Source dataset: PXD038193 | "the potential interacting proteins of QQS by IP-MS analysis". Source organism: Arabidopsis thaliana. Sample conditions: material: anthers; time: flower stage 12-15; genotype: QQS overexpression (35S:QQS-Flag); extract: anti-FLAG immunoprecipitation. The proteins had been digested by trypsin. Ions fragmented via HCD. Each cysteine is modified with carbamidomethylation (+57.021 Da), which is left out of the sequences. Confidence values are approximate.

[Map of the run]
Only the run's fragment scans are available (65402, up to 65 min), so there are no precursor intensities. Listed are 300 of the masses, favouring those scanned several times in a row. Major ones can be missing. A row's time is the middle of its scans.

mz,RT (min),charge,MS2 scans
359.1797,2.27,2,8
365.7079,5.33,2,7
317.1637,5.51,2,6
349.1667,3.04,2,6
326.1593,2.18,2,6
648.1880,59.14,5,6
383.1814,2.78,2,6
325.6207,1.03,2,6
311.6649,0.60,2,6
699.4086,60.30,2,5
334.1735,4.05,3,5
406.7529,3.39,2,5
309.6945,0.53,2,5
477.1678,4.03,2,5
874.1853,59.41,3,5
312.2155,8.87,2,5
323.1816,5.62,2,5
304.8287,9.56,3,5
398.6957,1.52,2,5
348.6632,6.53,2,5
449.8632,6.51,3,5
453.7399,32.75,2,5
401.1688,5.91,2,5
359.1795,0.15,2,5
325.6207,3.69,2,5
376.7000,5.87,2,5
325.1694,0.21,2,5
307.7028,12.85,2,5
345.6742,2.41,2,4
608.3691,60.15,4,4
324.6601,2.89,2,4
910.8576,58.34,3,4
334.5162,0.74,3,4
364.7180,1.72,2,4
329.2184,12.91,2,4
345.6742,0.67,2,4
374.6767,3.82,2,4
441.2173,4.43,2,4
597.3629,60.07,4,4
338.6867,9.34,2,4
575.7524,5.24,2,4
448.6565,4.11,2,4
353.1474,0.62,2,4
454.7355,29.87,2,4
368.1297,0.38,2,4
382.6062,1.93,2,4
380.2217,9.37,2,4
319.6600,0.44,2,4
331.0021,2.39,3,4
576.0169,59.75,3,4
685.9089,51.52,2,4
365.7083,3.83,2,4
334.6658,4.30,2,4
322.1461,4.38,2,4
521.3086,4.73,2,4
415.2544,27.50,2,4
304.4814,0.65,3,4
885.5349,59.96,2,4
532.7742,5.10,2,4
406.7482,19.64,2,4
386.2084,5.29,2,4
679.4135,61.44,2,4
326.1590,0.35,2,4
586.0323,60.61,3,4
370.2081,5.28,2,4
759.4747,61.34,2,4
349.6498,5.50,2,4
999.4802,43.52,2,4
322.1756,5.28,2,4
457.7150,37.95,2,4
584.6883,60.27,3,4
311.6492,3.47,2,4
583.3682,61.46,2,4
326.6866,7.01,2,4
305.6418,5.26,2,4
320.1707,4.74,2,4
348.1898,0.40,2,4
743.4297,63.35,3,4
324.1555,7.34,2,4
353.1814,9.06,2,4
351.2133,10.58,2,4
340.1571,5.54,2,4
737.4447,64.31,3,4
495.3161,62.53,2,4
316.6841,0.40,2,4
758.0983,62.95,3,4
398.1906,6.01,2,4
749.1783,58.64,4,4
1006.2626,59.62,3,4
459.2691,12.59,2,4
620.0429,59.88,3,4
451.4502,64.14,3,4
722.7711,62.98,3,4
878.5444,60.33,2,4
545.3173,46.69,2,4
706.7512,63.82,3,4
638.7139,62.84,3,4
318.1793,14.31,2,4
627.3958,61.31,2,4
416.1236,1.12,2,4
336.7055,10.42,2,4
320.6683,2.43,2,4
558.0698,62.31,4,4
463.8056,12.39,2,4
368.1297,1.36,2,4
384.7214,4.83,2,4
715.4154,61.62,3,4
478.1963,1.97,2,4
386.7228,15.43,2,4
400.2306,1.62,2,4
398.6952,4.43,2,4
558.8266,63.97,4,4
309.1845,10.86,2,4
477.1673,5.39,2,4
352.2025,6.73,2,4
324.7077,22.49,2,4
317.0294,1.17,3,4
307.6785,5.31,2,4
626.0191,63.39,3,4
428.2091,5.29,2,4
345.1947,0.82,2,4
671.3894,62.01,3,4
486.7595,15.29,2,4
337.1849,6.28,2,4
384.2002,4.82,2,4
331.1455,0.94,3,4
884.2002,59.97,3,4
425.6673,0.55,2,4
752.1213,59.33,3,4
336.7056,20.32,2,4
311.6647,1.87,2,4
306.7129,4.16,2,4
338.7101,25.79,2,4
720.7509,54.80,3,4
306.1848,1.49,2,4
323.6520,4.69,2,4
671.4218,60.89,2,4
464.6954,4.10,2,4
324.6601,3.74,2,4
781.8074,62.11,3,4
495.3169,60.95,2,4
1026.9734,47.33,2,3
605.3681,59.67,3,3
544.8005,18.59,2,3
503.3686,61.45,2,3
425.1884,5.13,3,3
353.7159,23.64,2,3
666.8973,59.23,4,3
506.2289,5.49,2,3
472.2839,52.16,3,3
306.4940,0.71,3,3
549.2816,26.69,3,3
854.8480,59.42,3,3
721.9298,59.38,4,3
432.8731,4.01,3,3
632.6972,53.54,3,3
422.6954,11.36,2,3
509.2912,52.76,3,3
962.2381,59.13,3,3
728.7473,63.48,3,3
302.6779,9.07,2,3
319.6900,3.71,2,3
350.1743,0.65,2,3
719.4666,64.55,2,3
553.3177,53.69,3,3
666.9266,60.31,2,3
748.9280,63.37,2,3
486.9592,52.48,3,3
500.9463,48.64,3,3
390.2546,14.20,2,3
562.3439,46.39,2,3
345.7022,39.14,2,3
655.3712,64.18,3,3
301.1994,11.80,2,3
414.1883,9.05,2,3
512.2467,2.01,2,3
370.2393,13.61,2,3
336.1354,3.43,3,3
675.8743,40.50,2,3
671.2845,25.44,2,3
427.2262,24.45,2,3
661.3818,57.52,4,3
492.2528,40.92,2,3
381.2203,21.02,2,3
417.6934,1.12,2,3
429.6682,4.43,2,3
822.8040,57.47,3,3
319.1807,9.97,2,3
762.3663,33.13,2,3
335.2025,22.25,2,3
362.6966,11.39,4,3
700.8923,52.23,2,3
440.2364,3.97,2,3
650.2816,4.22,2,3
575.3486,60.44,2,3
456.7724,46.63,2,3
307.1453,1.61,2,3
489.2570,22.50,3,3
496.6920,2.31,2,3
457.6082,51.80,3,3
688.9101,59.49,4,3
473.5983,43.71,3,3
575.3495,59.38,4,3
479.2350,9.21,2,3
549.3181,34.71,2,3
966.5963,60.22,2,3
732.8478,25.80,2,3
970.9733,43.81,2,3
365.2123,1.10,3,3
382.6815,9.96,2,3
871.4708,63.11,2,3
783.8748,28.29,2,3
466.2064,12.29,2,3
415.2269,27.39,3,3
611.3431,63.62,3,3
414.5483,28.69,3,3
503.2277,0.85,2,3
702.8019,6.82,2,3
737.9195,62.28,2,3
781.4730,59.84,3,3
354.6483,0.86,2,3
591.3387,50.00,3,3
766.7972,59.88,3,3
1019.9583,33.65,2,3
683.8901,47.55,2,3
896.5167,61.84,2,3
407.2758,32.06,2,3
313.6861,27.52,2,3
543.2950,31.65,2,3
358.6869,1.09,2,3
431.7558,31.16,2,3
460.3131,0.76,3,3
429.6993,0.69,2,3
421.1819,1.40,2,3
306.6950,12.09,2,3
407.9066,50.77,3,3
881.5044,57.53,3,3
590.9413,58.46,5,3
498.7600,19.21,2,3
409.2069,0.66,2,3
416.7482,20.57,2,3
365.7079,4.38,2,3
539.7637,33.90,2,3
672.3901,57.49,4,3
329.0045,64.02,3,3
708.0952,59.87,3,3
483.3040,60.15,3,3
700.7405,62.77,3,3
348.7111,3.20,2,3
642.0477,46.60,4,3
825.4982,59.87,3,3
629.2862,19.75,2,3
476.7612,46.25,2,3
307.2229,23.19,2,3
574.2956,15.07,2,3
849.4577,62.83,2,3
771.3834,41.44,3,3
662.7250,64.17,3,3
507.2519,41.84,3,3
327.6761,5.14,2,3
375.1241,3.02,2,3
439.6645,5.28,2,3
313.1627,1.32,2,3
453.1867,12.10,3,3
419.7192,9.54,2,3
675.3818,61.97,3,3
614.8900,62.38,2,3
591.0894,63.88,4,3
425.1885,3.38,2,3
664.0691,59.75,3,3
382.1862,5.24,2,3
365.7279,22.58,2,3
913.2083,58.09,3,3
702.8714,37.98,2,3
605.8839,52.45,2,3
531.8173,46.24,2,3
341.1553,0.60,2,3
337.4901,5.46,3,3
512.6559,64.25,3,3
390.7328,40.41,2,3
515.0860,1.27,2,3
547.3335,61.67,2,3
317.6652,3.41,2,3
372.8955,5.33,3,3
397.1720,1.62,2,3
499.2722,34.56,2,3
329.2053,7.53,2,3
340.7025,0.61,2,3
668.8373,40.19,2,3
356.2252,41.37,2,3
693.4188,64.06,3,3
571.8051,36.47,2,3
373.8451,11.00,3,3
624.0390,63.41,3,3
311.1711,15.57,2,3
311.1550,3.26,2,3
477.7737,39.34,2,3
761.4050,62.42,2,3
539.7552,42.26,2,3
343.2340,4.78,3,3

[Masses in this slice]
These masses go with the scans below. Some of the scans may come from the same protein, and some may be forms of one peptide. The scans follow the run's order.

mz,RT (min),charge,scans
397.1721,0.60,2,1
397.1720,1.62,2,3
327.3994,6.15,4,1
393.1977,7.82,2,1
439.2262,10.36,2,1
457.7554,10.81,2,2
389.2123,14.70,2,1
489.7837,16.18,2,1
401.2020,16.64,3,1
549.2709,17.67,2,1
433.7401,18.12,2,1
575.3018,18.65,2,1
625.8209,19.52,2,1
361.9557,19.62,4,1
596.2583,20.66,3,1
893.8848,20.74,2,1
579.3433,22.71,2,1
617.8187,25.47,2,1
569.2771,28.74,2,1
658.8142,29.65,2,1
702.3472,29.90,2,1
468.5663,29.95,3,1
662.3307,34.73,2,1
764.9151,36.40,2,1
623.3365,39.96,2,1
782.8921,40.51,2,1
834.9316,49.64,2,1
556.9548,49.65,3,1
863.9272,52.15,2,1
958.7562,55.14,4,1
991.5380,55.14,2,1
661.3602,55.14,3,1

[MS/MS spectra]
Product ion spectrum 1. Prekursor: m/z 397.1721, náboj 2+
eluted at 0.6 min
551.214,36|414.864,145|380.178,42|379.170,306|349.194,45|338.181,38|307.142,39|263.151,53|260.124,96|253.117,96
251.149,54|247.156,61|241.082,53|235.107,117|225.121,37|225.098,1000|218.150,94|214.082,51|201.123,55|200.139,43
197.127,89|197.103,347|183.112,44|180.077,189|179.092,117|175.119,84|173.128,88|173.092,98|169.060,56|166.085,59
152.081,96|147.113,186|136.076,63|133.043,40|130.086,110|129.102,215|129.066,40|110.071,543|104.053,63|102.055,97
First choice: EGEEMAK (fairly confident, 90%)
Protein: AT5G66420 protein (At5g66420, Q9FJZ7)
Fragment annotation: 102.055 (a1) | 104.053 (imm. M) | 129.102 (y1-H2O) | 130.086 (y1-NH3) | 147.113 (y1) | 169.060 (b2-H2O) | 200.139 (y2-H2O) | 201.123 (y2-NH3) | 218.150 (y2) | 349.194 (y3)

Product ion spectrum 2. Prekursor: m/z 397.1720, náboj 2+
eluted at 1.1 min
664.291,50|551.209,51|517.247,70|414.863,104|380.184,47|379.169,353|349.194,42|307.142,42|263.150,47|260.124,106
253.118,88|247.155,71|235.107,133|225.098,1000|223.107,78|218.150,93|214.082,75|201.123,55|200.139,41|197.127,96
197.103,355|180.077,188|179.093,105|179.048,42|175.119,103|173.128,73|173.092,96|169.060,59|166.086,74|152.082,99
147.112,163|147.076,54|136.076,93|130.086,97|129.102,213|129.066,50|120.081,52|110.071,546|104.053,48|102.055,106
Same precursor as scan 1. The peaks in common include that scan's y1, y2 and y3.
First choice: EGEEMAK (fairly confident, 90%)
Protein: AT5G66420 protein (At5g66420, Q9FJZ7)
Fragment annotation: 102.055 (a1) | 104.053 (imm. M) | 129.102 (y1-H2O) | 130.086 (y1-NH3) | 147.112 (y1) | 169.060 (b2-H2O) | 200.139 (y2-H2O) | 201.123 (y2-NH3) | 218.150 (y2) | 349.194 (y3) | 664.291 (y6)

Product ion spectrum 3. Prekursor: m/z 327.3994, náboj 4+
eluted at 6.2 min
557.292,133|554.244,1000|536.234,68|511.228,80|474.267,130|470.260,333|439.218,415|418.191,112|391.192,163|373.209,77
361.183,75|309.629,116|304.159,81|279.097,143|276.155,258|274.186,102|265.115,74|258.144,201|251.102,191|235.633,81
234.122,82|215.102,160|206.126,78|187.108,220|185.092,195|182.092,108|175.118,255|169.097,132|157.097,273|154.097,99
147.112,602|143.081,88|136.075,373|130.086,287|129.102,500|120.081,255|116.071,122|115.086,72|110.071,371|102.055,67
First choice: PSTGEHDDGHVR (leaning, 75%) / another sequence or form (doubtful, 25%)
Protein: AT5G66420 protein (At5g66420, Q9FJZ7), if the peptide is right
Fragment annotation: 102.055 (imm. E) | 110.071 (imm. H) | 157.097 (a2) | 175.118 (y1) | 185.092 (b2) | 206.126 (y3++) | 258.144 (a3) | 274.186 (y2) | 418.191 (y7++) | 511.228 (y9++)

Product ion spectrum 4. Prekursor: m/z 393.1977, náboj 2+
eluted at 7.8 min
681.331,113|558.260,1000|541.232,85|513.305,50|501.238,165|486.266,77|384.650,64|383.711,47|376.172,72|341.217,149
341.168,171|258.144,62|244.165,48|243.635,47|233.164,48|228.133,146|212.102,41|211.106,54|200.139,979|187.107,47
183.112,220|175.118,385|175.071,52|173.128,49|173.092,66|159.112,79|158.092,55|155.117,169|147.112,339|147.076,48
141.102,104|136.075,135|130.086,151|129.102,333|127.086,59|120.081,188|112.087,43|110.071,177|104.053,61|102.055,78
First choice: NIGPNDR (fairly confident, 85%) / another sequence or form (doubtful, 15%)
Protein: Ubiquitin C-terminal hydrolase 13 (UBP13, Q84WU2) (or a close relative)
Fragment annotation: 112.087 (imm. R-NH3) | 158.092 (y1-NH3) | 175.118 (y1) | 200.139 (a2) | 211.106 (b2-NH3) | 212.102 (internal PN) | 228.133 (b2) | 501.238 (y4) | 541.232 (y5-NH3) | 558.260 (y5)

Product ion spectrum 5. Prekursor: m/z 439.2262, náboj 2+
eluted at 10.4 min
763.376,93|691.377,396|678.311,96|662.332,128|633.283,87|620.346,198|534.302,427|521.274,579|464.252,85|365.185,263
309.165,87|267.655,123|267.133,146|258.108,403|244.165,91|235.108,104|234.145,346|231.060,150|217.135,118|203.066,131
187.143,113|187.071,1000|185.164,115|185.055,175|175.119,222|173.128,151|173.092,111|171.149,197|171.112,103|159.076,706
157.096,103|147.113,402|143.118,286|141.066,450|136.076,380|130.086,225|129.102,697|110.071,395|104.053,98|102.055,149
First choice: GEAVGVMSK (confident, 99%)
Protein: AT5G66420 protein (At5g66420, Q9FJZ7)
Fragment annotation: 102.055 (imm. E) | 104.053 (imm. M) | 129.102 (y1-H2O) | 130.086 (y1-NH3) | 143.118 (internal AV-CO) | 147.113 (y1) | 157.096 (internal VG) | 159.076 (a2) | 171.112 (internal AV) | 187.071 (b2) | 234.145 (y2) | 258.108 (b3) | 365.185 (y3) | 464.252 (y4) | 521.274 (y5) | 620.346 (y6) | 691.377 (y7)

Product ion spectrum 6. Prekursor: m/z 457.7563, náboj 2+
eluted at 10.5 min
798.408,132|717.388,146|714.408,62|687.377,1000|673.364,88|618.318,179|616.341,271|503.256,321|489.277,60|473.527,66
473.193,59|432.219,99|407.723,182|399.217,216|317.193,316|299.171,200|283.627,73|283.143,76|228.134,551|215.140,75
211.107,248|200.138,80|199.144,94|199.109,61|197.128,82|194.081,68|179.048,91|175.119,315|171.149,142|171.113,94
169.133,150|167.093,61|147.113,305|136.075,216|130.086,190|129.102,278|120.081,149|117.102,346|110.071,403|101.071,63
First choice: VQAIADAAR (confident, 99%)
Protein: AT5G66420 protein (At5g66420, Q9FJZ7)
Fragment annotation: 101.071 (imm. Q) | 175.119 (y1) | 200.138 (a2) | 211.107 (b2-NH3) | 228.134 (b2) | 299.171 (b3) | 317.193 (y3) | 399.217 (y8-H2O++) | 432.219 (y4) | 503.256 (y5) | 616.341 (y6) | 687.377 (y7) | 798.408 (y8-NH3)

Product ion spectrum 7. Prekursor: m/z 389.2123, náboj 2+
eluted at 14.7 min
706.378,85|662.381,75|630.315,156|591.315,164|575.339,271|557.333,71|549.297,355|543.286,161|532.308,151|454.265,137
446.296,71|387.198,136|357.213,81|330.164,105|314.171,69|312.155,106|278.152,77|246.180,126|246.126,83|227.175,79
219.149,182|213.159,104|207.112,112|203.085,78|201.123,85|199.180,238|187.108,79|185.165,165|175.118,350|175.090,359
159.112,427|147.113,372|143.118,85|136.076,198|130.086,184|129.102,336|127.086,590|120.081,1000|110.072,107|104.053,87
First choice: AMESLVK (fairly confident, 90%)
Protein: AT5G66420 protein (At5g66420, Q9FJZ7)
Fragment annotation: 104.053 (imm. M) | 129.102 (y1-H2O) | 130.086 (y1-NH3) | 147.113 (y1) | 175.090 (a2) | 203.085 (b2) | 246.180 (y2) | 312.155 (internal ESL-H2O) | 330.164 (internal ESL) | 446.296 (y4) | 557.333 (y5-H2O) | 575.339 (y5) | 706.378 (y6)

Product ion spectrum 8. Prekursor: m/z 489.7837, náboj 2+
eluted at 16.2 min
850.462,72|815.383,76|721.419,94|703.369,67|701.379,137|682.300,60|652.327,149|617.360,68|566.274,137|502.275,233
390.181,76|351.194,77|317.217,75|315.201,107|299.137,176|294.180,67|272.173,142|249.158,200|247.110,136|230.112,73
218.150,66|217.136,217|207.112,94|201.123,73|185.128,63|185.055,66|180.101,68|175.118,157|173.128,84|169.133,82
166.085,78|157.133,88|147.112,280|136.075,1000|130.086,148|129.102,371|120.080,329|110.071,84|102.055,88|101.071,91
First choice: KETGFVGLK (confident, 99%)
Protein: Ubiquitin C-terminal hydrolase 13 (UBP13, Q84WU2) (or a close relative)
Fragment annotation: 102.055 (imm. E) | 120.080 (imm. F) | 129.102 (y1-H2O) | 130.086 (y1-NH3) | 147.112 (y1) | 317.217 (y3) | 721.419 (y7) | 850.462 (y8)

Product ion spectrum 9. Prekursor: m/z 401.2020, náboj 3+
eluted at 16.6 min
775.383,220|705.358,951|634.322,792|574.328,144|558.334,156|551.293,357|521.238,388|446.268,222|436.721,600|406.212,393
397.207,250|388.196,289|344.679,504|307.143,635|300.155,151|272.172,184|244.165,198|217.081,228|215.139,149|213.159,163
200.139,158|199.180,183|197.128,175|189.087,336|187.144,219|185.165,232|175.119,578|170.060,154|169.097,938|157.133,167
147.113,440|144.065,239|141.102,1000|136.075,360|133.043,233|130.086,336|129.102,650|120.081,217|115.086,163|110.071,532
First choice: DTIPSHFQTR (confident, 99%)
Protein: AT5G66420 protein (At5g66420, Q9FJZ7)
Fragment annotation: 110.071 (imm. H) | 120.081 (imm. F) | 175.119 (y1) | 189.087 (a2) | 217.081 (b2) | 344.679 (y5++) | 388.196 (y6++) | 436.721 (y7++) | 551.293 (y4) | 775.383 (y6)

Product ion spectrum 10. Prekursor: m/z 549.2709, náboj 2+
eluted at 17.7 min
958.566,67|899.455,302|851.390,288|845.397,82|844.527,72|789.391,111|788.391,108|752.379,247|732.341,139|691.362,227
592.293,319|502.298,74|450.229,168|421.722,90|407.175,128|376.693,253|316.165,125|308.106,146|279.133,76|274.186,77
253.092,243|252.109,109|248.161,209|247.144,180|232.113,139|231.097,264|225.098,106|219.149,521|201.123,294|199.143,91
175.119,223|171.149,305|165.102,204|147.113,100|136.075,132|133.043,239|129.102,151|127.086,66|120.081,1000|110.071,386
First choice: VFCVGTADTK (confident, 99%)
Protein: AT5G66420 protein (At5g66420, Q9FJZ7)
Fragment annotation: 120.081 (imm. F) | 129.102 (y1-H2O) | 133.043 (imm. C(cam)) | 147.113 (y1) | 219.149 (a2) | 247.144 (b2) | 248.161 (y2) | 407.175 (b3) | 592.293 (y6) | 691.362 (y7) | 851.390 (y8)

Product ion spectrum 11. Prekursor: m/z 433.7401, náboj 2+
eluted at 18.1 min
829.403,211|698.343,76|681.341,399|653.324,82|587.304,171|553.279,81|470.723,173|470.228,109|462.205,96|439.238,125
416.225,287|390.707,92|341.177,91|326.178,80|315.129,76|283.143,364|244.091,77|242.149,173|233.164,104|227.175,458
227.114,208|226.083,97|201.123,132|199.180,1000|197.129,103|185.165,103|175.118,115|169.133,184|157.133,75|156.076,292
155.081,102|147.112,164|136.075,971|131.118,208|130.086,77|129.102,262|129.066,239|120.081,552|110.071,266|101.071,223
First choice: AGADIIVAH (leaning, 80%) / another sequence or form (doubtful, 20%)
Protein: AT5G66420 protein (At5g66420, Q9FJZ7), if the peptide is right
Fragment annotation: 101.071 (a2) | 110.071 (imm. H) | 129.066 (b2) | 156.076 (y1) | 227.114 (y2) | 315.129 (b4) | 326.178 (y3)

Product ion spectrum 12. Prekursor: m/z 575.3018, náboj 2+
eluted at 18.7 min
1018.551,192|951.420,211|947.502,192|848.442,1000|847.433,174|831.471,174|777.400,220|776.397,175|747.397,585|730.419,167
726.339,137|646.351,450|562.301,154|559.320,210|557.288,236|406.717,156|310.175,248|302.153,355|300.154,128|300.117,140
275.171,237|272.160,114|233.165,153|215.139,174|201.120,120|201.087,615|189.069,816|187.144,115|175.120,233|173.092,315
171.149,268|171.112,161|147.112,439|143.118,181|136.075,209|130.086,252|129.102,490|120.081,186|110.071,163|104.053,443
First choice: MGLTTSGNIGAK (confident, 99%)
Protein: AT5G66420 protein (At5g66420, Q9FJZ7)
Fragment annotation: 104.053 (imm. M) | 129.102 (y1-H2O) | 130.086 (y1-NH3) | 143.118 (internal GL-CO) | 147.112 (y1) | 171.112 (internal GL) | 187.144 (internal LT-CO) | 189.069 (b2) | 201.120 (y2-NH3) | 215.139 (internal LT) | 272.160 (internal GLT) | 275.171 (y3) | 302.153 (b3) | 559.320 (y6) | 646.351 (y7) | 747.397 (y8) | 848.442 (y9) | 1018.551 (y11)

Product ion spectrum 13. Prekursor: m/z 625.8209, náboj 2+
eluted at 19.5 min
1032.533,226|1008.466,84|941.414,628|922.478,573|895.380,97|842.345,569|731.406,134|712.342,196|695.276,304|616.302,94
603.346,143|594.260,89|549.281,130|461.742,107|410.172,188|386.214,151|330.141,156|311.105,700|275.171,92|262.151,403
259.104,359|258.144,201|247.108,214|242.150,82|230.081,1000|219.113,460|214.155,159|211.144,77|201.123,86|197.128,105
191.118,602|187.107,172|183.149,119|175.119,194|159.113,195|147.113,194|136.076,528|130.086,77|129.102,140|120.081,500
First choice: AFSDVQSQIQK (confident, 99%)
Protein: 65-kDa microtubule-associated protein 2 (MAP65-2, Q8LEG3)
Fragment annotation: 120.081 (imm. F) | 129.102 (y1-H2O) | 130.086 (y1-NH3) | 147.113 (y1) | 191.118 (a2) | 219.113 (b2) | 258.144 (y2-NH3) | 275.171 (y2) | 603.346 (y5) | 731.406 (y6) | 1032.533 (y9)
Apparently also in the isolation window: SGNAPIYYPNR/2 at m/z 626.31, with 175.119 (y1) | 259.104 (b3) | 330.141 (b4) | 386.214 (y3) | 549.281 (y4) | 712.342 (y5) | 922.478 (y7)

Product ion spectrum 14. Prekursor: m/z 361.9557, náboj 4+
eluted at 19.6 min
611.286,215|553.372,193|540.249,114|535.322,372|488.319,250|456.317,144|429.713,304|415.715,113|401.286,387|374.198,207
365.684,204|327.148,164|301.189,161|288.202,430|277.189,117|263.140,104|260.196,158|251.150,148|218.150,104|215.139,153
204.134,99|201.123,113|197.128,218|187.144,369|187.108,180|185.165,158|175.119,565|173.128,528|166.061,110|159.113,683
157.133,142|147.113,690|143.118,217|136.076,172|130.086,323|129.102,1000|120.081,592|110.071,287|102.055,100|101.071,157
First choice: IHVHNEQVSLIR (confident, 99%)
Protein: AT5G66420 protein (At5g66420, Q9FJZ7)
Fragment annotation: 101.071 (imm. Q) | 102.055 (imm. E) | 110.071 (imm. H) | 175.119 (y1) | 251.150 (b2) | 288.202 (y2) | 365.684 (b6++) | 401.286 (y3) | 429.713 (b7++) | 488.319 (y4)

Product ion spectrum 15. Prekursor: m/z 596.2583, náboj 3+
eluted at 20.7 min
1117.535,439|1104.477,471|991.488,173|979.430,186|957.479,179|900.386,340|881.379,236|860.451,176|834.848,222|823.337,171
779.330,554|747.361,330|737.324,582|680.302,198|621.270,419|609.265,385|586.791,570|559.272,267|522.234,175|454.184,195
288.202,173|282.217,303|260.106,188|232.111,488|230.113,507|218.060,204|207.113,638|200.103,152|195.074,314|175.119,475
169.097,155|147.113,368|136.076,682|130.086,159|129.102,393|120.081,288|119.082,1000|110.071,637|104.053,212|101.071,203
First choice: TQGCVHGFYGASSMER (confident, 99%)
Protein: AT5G66420 protein (At5g66420, Q9FJZ7)
Fragment annotation: 101.071 (imm. Q) | 104.053 (imm. M) | 110.071 (imm. H) | 120.081 (imm. F) | 136.076 (imm. Y) | 175.119 (y1) | 218.060 (internal GC) | 230.113 (b2) | 232.111 (internal CV-CO) | 260.106 (internal CV) | 454.184 (internal GCVH) | 522.234 (y4) | 609.265 (y5) | 621.270 (y11++) | 680.302 (y6) | 737.324 (y7) | 779.330 (y14++) | 834.848 (y15-NH3++) | 900.386 (y8) | 1104.477 (y10)

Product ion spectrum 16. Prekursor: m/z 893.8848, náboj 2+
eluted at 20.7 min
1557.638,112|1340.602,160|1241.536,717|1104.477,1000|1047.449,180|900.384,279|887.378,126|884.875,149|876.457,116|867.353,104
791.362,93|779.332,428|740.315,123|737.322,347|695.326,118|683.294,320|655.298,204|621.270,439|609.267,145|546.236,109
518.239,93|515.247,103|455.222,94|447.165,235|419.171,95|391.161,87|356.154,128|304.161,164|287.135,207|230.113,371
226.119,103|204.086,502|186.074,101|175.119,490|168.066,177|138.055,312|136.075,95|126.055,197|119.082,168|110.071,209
Same neutral mass as scan 15, in a different charge state and at about the same time. The peaks in common include scan 15's b2, y1, y5, y7, y8, y10, y11++ and y14++.
First choice: TQGCVHGFYGASSMER (confident, 99%)
Protein: AT5G66420 protein (At5g66420, Q9FJZ7)
Fragment annotation: 110.071 (imm. H) | 136.075 (imm. Y) | 175.119 (y1) | 230.113 (b2) | 287.135 (b3) | 304.161 (y2) | 419.171 (a4) | 447.165 (b4) | 518.239 (a5) | 546.236 (b5) | 609.267 (y5) | 621.270 (y11++) | 655.298 (a6) | 683.294 (b6) | 737.322 (y7) | 740.315 (b7) | 779.332 (y14++) | 884.875 (p-H2O++) | 887.378 (b8) | 900.384 (y8) | 1047.449 (y9) | 1104.477 (y10) | 1241.536 (y11) | 1340.602 (y12) | 1557.638 (y14)

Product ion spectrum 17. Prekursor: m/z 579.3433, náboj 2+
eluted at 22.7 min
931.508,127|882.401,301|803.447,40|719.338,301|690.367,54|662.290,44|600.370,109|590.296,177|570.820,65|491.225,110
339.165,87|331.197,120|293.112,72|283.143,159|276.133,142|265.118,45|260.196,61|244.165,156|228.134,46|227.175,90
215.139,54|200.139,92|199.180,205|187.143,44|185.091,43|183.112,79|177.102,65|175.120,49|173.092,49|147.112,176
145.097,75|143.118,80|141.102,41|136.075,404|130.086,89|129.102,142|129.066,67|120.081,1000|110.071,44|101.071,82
First choice: LLTTEPSVVAK (leaning, 70%) / another sequence or form (doubtful, 30%)
Protein: Protein LUTEIN DEFICIENT 5, chloroplastic (CYP97A3, Q93VK5), if the peptide is right
Fragment annotation: 129.102 (y1-H2O) | 130.086 (y1-NH3) | 147.112 (y1) | 199.180 (a2) | 200.139 (y2-H2O) | 227.175 (b2) | 570.820 (p-NH3++) | 600.370 (y6) | 931.508 (y9)

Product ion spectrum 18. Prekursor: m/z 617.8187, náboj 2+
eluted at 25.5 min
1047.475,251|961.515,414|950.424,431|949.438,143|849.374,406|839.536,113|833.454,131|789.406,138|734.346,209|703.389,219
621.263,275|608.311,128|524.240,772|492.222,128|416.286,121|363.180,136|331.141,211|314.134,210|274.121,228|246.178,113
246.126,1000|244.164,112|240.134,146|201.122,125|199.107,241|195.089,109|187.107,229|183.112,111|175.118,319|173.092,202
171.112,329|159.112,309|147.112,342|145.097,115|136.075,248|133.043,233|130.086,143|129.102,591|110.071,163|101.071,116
First choice: CLGATCGVGLVK (confident, 99%)
Protein: Probable aquaporin PIP2-6 (PIP2-6, Q9ZV07)
Fragment annotation: 129.102 (y1-H2O) | 130.086 (y1-NH3) | 133.043 (a1) | 147.112 (y1) | 246.126 (a2) | 246.178 (y2) | 274.121 (b2) | 331.141 (b3) | 416.286 (y4) | 833.454 (y8) | 961.515 (y10)

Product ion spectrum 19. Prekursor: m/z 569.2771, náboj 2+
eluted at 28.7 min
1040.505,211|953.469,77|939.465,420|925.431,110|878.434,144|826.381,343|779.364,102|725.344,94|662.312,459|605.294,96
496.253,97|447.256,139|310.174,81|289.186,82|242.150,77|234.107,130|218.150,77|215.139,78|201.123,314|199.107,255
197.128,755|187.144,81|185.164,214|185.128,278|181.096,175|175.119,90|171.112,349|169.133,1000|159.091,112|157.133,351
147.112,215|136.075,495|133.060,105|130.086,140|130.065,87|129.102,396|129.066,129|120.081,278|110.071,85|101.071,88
First choice: PTLSDQWYK (fairly confident, 90%)
Protein: Ubiquitin C-terminal hydrolase 13 (UBP13, Q84WU2) (or a close relative)
Fragment annotation: 101.071 (imm. Q) | 129.102 (y1-H2O) | 130.086 (y1-NH3) | 136.075 (imm. Y) | 147.112 (y1) | 159.091 (imm. W) | 171.112 (a2) | 181.096 (b2-H2O) | 199.107 (b2) | 310.174 (y2) | 496.253 (y3) | 826.381 (y6) | 939.465 (y7) | 1040.505 (y8)

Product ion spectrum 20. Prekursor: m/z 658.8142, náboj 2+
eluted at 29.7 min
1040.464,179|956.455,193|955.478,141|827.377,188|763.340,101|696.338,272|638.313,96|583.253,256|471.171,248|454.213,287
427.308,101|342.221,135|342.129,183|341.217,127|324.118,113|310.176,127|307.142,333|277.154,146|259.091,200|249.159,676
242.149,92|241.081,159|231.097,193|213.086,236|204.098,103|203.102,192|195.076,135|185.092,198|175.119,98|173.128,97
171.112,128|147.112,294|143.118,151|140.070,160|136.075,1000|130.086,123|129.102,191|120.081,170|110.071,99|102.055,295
First choice: YIECINVDYK (leaning, 80%) / another sequence or form (doubtful, 20%)
Protein: Ubiquitin C-terminal hydrolase 13 (UBP13, Q84WU2), if the peptide is right
Fragment annotation: 102.055 (imm. E) | 129.102 (y1-H2O) | 130.086 (y1-NH3) | 136.075 (imm. Y) | 147.112 (y1) | 249.159 (a2) | 277.154 (b2) | 310.176 (y2) | 638.313 (y5) | 1040.464 (y8)

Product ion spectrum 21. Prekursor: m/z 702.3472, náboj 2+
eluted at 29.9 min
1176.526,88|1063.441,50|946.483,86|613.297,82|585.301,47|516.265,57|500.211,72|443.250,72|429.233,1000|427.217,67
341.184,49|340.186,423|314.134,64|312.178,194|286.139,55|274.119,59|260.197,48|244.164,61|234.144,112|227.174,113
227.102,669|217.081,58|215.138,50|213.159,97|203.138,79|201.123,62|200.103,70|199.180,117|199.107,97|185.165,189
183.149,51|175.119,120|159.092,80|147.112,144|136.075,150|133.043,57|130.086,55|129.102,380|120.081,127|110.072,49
First choice: KVLDYWSYDSK (fairly confident, 90%)
Protein: Ubiquitin C-terminal hydrolase 13 (UBP13, Q84WU2) (or a close relative)
Fragment annotation: 129.102 (y1-H2O) | 130.086 (y1-NH3) | 136.075 (imm. Y) | 147.112 (y1) | 159.092 (imm. W) | 234.144 (y2) | 1063.441 (y8) | 1176.526 (y9)

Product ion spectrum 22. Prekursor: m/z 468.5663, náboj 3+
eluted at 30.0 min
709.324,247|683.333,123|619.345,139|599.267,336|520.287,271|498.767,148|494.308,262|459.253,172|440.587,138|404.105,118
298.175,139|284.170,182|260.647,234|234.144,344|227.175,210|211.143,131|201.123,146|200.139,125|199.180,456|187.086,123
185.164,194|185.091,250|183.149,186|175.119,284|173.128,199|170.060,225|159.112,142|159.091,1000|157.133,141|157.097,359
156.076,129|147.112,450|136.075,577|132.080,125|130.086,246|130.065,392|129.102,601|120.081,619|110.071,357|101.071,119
First choice: KVLDYWSYDSK (fairly confident, 90%)
Protein: Ubiquitin C-terminal hydrolase 13 (UBP13, Q84WU2) (or a close relative)
Fragment annotation: 129.102 (y1-H2O) | 130.086 (y1-NH3) | 136.075 (imm. Y) | 147.112 (y1) | 159.091 (imm. W) | 211.143 (b2-NH3) | 234.144 (y2) | 599.267 (y5) | 619.345 (b5)

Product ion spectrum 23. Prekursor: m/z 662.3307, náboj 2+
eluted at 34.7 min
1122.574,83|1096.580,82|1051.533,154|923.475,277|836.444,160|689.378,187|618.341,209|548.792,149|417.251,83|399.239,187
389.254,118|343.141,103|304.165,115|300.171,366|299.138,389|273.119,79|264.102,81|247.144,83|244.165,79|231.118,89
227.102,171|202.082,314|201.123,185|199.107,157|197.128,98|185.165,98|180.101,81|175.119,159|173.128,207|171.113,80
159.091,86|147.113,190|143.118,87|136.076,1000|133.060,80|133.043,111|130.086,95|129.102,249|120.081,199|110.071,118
First choice: SNAGASFAGMVVGR (confident, 99%)
Protein: AT5G66420 protein (At5g66420, Q9FJZ7)
Fragment annotation: 120.081 (imm. F) | 175.119 (y1) | 202.082 (b2) | 273.119 (b3) | 618.341 (y6) | 689.378 (y7) | 836.444 (y8) | 923.475 (y9) | 1051.533 (y11) | 1122.574 (y12)

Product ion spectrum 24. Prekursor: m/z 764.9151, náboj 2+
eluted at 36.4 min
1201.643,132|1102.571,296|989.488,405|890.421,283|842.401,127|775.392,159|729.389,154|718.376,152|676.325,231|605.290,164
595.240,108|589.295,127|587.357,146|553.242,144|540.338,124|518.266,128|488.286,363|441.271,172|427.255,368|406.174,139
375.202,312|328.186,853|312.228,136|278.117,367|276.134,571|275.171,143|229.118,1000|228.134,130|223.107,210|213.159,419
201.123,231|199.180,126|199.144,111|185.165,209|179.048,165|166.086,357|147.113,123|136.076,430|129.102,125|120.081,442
First choice: VEVVIVDVSAGADQK (confident, 99%)
Protein: AT5G66420 protein (At5g66420, Q9FJZ7)
Fragment annotation: 129.102 (y1-H2O) | 147.113 (y1) | 185.165 (internal VI-CO) | 199.144 (internal VV) | 201.123 (a2) | 213.159 (internal VI) | 229.118 (b2) | 275.171 (y2) | 312.228 (internal VVI) | 328.186 (b3) | 427.255 (b4) | 441.271 (internal EVVI) | 540.338 (b5) | 589.295 (y6) | 676.325 (y7) | 775.392 (y8) | 890.421 (y9) | 989.488 (y10) | 1102.571 (y11) | 1201.643 (y12)

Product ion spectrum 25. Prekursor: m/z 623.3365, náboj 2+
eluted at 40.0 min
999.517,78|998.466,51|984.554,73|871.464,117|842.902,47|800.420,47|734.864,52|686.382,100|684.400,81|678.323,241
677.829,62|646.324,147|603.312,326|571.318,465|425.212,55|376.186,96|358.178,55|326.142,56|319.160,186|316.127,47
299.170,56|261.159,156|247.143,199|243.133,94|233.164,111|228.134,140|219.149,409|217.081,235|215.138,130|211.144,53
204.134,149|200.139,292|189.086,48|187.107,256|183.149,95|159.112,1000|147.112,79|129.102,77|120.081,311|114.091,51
First choice: TLGIWGM[Oxidation]PGIGK (tentative, 40%) / KDLVVEDVSNK (doubtful, 5%) / another sequence or form (tentative, 55%)
Protein: DAR4 (AXX17_At5g17610, A0A178UCP6), if the peptide is right
Fragment annotation (first sequence): 129.102 (y1-H2O) | 147.112 (y1) | 187.107 (y2-NH3) | 204.134 (y2) | 215.138 (b2) | 571.318 (b5)

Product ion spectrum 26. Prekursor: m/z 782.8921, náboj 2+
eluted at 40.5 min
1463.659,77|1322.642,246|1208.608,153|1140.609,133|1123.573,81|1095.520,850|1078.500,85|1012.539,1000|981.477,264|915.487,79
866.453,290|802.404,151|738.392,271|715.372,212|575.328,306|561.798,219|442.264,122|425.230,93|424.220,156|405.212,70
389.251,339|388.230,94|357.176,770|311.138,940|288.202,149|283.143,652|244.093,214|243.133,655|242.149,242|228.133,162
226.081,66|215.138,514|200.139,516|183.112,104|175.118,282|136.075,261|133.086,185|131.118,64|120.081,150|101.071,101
First choice: IENINDQYWTLR (confident, 99%)
Protein: Ubiquitin C-terminal hydrolase 13 (UBP13, Q84WU2) (or a close relative)
Fragment annotation: 101.071 (imm. Q) | 136.075 (imm. Y) | 175.118 (y1) | 200.139 (internal NI-CO) | 215.138 (a2) | 226.081 (internal EN-H2O) | 228.133 (internal NI) | 243.133 (b2) | 244.093 (internal EN) | 288.202 (y2) | 357.176 (b3) | 389.251 (y3) | 575.328 (y4) | 738.392 (y5) | 866.453 (y6) | 981.477 (y7) | 1078.500 (y8-NH3) | 1095.520 (y8) | 1208.608 (y9) | 1322.642 (y10)

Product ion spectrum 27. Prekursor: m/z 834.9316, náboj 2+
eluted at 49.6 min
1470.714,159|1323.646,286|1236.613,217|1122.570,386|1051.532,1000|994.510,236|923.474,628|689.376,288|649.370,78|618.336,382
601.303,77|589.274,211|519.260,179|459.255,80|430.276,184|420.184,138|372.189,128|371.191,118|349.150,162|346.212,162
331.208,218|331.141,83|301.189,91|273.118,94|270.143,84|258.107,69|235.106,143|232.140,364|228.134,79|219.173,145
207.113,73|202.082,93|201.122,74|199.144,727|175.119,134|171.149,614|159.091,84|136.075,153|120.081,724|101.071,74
Compared with scan 23, the neutral mass is about 345.20 Da heavier. Shared peaks include scan 23's y1, y7, y9 and y12.
First choice: VVFSNAGASFAGMVVGR (confident, 99%)
Protein: AT5G66420 protein (At5g66420, Q9FJZ7)
Fragment annotation: 120.081 (imm. F) | 171.149 (a2) | 175.119 (y1) | 199.144 (b2) | 202.082 (internal SN) | 207.113 (internal FS-CO) | 232.140 (y2) | 235.106 (internal FS) | 273.118 (internal SNA) | 331.141 (internal FSN-H2O) | 331.208 (y3) | 346.212 (b3) | 349.150 (internal FSN) | 420.184 (internal FSNA) | 430.276 (y4) | 689.376 (y7) | 923.474 (y9) | 994.510 (y10) | 1122.570 (y12) | 1236.613 (y13) | 1323.646 (y14) | 1470.714 (y15)

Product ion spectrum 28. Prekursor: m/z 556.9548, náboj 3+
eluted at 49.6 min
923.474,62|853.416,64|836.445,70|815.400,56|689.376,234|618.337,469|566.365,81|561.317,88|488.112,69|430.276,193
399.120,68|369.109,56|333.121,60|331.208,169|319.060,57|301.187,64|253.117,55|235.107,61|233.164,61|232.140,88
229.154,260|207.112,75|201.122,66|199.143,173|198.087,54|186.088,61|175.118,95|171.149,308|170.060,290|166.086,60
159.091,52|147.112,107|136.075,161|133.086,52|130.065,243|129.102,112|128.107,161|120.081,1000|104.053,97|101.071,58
Same neutral mass as scan 27, at another charge and at about the same time. Shared peaks include that scan's b2, y1, y2, y3, y4, y7 and y9.
First choice: VVFSNAGASFAGMVVGR (confident, 99%)
Protein: AT5G66420 protein (At5g66420, Q9FJZ7)
Fragment annotation: 104.053 (imm. M) | 120.081 (imm. F) | 171.149 (a2) | 175.118 (y1) | 186.088 (internal NA) | 199.143 (b2) | 207.112 (internal FS-CO) | 232.140 (y2) | 235.107 (internal FS) | 331.208 (y3) | 430.276 (y4) | 561.317 (y5) | 618.337 (y6) | 689.376 (y7) | 815.400 (b9-H2O) | 836.445 (y8) | 923.474 (y9)

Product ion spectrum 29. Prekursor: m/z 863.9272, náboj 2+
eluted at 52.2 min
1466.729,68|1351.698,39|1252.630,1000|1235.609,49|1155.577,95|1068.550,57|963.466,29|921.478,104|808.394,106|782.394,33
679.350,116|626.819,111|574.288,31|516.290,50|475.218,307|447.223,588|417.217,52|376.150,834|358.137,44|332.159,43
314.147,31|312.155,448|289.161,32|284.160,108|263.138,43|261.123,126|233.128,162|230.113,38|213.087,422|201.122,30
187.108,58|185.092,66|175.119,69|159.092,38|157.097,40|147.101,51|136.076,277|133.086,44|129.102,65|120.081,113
First choice: YPDVPSFLEYVQNR (confident, 99%)
Protein: Ubiquitin C-terminal hydrolase 13 (UBP13, Q84WU2)
Fragment annotation: 120.081 (imm. F) | 136.076 (imm. Y) | 157.097 (internal PS-CO) | 175.119 (y1) | 185.092 (internal PS) | 213.087 (internal PD) | 233.128 (a2) | 261.123 (b2) | 263.138 (internal YV) | 284.160 (internal VPS) | 289.161 (y2) | 312.155 (internal PDV) | 314.147 (internal PSF-H2O) | 332.159 (internal PSF) | 358.137 (b3-H2O) | 376.150 (b3) | 417.217 (y3) | 447.223 (a4) | 475.218 (b4) | 516.290 (y4) | 574.288 (internal PSFLE) | 626.819 (y10++) | 679.350 (y5) | 782.394 (y13++) | 808.394 (y6) | 921.478 (y7) | 1068.550 (y8) | 1155.577 (y9) | 1235.609 (y10-NH3) | 1252.630 (y10) | 1351.698 (y11) | 1466.729 (y12)

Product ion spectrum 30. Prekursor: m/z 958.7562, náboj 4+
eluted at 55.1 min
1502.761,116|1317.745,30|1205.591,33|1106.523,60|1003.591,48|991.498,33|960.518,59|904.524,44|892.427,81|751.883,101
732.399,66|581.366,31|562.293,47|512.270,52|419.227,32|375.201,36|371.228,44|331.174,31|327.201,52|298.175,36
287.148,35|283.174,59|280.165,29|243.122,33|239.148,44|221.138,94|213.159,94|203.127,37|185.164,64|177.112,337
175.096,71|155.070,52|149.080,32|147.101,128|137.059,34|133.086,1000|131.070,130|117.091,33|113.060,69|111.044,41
First choice: VIVSTVASGQTEPYVGTSDLVLIPSLVDVCGINSVSR (tentative, 60%) / another sequence or form (tentative, 40%)
Protein: AT5G66420 protein (At5g66420, Q9FJZ7), if the peptide is right
Fragment annotation: 185.164 (a2) | 213.159 (b2) | 280.165 (internal IPS-H2O) | 298.175 (internal IPS) | 512.270 (internal PSLVD) | 562.293 (y5) | 581.366 (b6-H2O) | 732.399 (y7) | 751.883 (y14++) | 892.427 (y8) | 991.498 (y9) | 1106.523 (y10) | 1205.591 (y11) | 1502.761 (y14)

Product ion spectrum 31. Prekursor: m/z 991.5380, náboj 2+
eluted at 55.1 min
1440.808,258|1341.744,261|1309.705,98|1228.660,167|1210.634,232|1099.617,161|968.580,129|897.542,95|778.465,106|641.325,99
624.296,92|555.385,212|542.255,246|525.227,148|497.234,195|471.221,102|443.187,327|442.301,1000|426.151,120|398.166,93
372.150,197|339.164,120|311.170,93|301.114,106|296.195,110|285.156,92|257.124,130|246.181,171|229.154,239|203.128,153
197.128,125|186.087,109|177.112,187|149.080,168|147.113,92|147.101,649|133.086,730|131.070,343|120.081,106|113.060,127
First choice: ADANAVVLEMANEVLPVVK (confident, 98%)
Protein: AT5G66420 protein (At5g66420, Q9FJZ7)
Fragment annotation: 147.113 (y1) | 186.087 (internal AN) | 197.128 (internal PV) | 229.154 (y2-NH3) | 246.181 (y2) | 257.124 (internal ANA) | 285.156 (internal NAV) | 296.195 (internal PVV) | 301.114 (internal DAN) | 372.150 (b4) | 442.301 (y4) | 443.187 (b5) | 525.227 (b6-NH3) | 542.255 (b6) | 555.385 (y5) | 624.296 (b7-NH3) | 641.325 (b7) | 897.542 (y8) | 968.580 (y9) | 1099.617 (y10) | 1228.660 (y11) | 1341.744 (y12) | 1440.808 (y13)

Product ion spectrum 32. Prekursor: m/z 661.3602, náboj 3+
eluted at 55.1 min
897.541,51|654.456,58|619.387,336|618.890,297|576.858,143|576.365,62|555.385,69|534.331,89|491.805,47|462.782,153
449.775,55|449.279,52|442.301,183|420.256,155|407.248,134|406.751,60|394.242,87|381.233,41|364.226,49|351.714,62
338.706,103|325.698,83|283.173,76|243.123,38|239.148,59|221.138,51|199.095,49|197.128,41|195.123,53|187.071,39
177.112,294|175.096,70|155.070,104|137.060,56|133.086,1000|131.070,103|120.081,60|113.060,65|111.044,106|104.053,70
Same neutral mass as scan 31, in a different charge state and at about the same time. The peaks in common include scan 31's y4, y5 and y8.
First choice: ADANAVVLEMANEVLPVVK (leaning, 80%) / another sequence or form (doubtful, 20%)
Protein: AT5G66420 protein (At5g66420, Q9FJZ7), if the peptide is right
Fragment annotation: 104.053 (imm. M) | 187.071 (b2) | 442.301 (y4) | 449.279 (y8++) | 555.385 (y5) | 654.456 (y6) | 897.541 (y8)

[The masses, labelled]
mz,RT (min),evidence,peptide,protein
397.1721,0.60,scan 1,EGEEMAK,AT5G66420 protein (Q9FJZ7)
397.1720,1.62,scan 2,EGEEMAK,AT5G66420 protein (Q9FJZ7)
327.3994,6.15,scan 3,PSTGEHDDGHVR (uncertain),"AT5G66420 protein (Q9FJZ7), if the peptide is right"
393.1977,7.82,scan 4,NIGPNDR,UBP13 (or a close relative)
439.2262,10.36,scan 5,GEAVGVMSK,AT5G66420 protein (Q9FJZ7)
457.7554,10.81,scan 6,VQAIADAAR,AT5G66420 protein (Q9FJZ7)
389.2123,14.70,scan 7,AMESLVK,AT5G66420 protein (Q9FJZ7)
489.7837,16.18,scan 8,KETGFVGLK,UBP13 (or a close relative)
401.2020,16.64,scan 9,DTIPSHFQTR,AT5G66420 protein (Q9FJZ7)
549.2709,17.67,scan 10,VFCVGTADTK,AT5G66420 protein (Q9FJZ7)
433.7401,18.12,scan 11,AGADIIVAH (uncertain),"AT5G66420 protein (Q9FJZ7), if the peptide is right"
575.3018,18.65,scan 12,MGLTTSGNIGAK,AT5G66420 protein (Q9FJZ7)
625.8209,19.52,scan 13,AFSDVQSQIQK,MAP65-2
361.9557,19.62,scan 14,IHVHNEQVSLIR,AT5G66420 protein (Q9FJZ7)
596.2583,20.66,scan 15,TQGCVHGFYGASSMER,AT5G66420 protein (Q9FJZ7)
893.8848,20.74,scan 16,TQGCVHGFYGASSMER,AT5G66420 protein (Q9FJZ7)
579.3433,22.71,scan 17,LLTTEPSVVAK (uncertain),"CYP97A3, if the peptide is right"
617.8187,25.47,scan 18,CLGATCGVGLVK,PIP2-6
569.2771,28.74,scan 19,PTLSDQWYK,UBP13 (or a close relative)
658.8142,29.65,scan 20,YIECINVDYK (uncertain),"UBP13, if the peptide is right"
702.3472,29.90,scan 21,KVLDYWSYDSK,UBP13 (or a close relative)
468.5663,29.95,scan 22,KVLDYWSYDSK,UBP13 (or a close relative)
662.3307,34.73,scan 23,SNAGASFAGMVVGR,AT5G66420 protein (Q9FJZ7)
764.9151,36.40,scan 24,VEVVIVDVSAGADQK,AT5G66420 protein (Q9FJZ7)
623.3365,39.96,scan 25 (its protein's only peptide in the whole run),TLGIWGM[Oxidation]PGIGK (only a guess),"DAR4 (A0A178UCP6), if the peptide is right (rests on one peptide)"
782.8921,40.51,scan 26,IENINDQYWTLR,UBP13 (or a close relative)
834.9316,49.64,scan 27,VVFSNAGASFAGMVVGR,AT5G66420 protein (Q9FJZ7)
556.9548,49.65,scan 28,VVFSNAGASFAGMVVGR,AT5G66420 protein (Q9FJZ7)
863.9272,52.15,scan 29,YPDVPSFLEYVQNR,UBP13
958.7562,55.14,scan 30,VIVSTVASGQTEPYVGTSDLVLIPSLVDVCGINSVSR (uncertain),"AT5G66420 protein (Q9FJZ7), if the peptide is right"
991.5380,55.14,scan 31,ADANAVVLEMANEVLPVVK,AT5G66420 protein (Q9FJZ7)
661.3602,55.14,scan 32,ADANAVVLEMANEVLPVVK (uncertain),"AT5G66420 protein (Q9FJZ7), if the peptide is right"

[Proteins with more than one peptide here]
- Scans 1, 2, 5, 6, 7, 9, 10, 12, 14, 15, 16, 23, 24, 27, 28 and 31: 13 peptides of AT5G66420 protein (At5g66420, Q9FJZ7). These scans cover residues 8-17, 43-57, 94-102, 183-199, 253-259, 316-325, 327-338, 544-562, 644-650, 660-671, 683-691 and 719-734 of its 754 residues. Scans 3, 11, 30 and 32 may belong here too.
- Scans 4, 8, 19, 21, 22, 26 and 29: 6 peptides of Ubiquitin C-terminal hydrolase 13 (UBP13, Q84WU2). These scans cover residues 182-201, 461-469, 787-800, 967-978 and 988-994 of its 1115 residues. 5 of the peptides could also come from a close relative. Scan 20 may belong here too.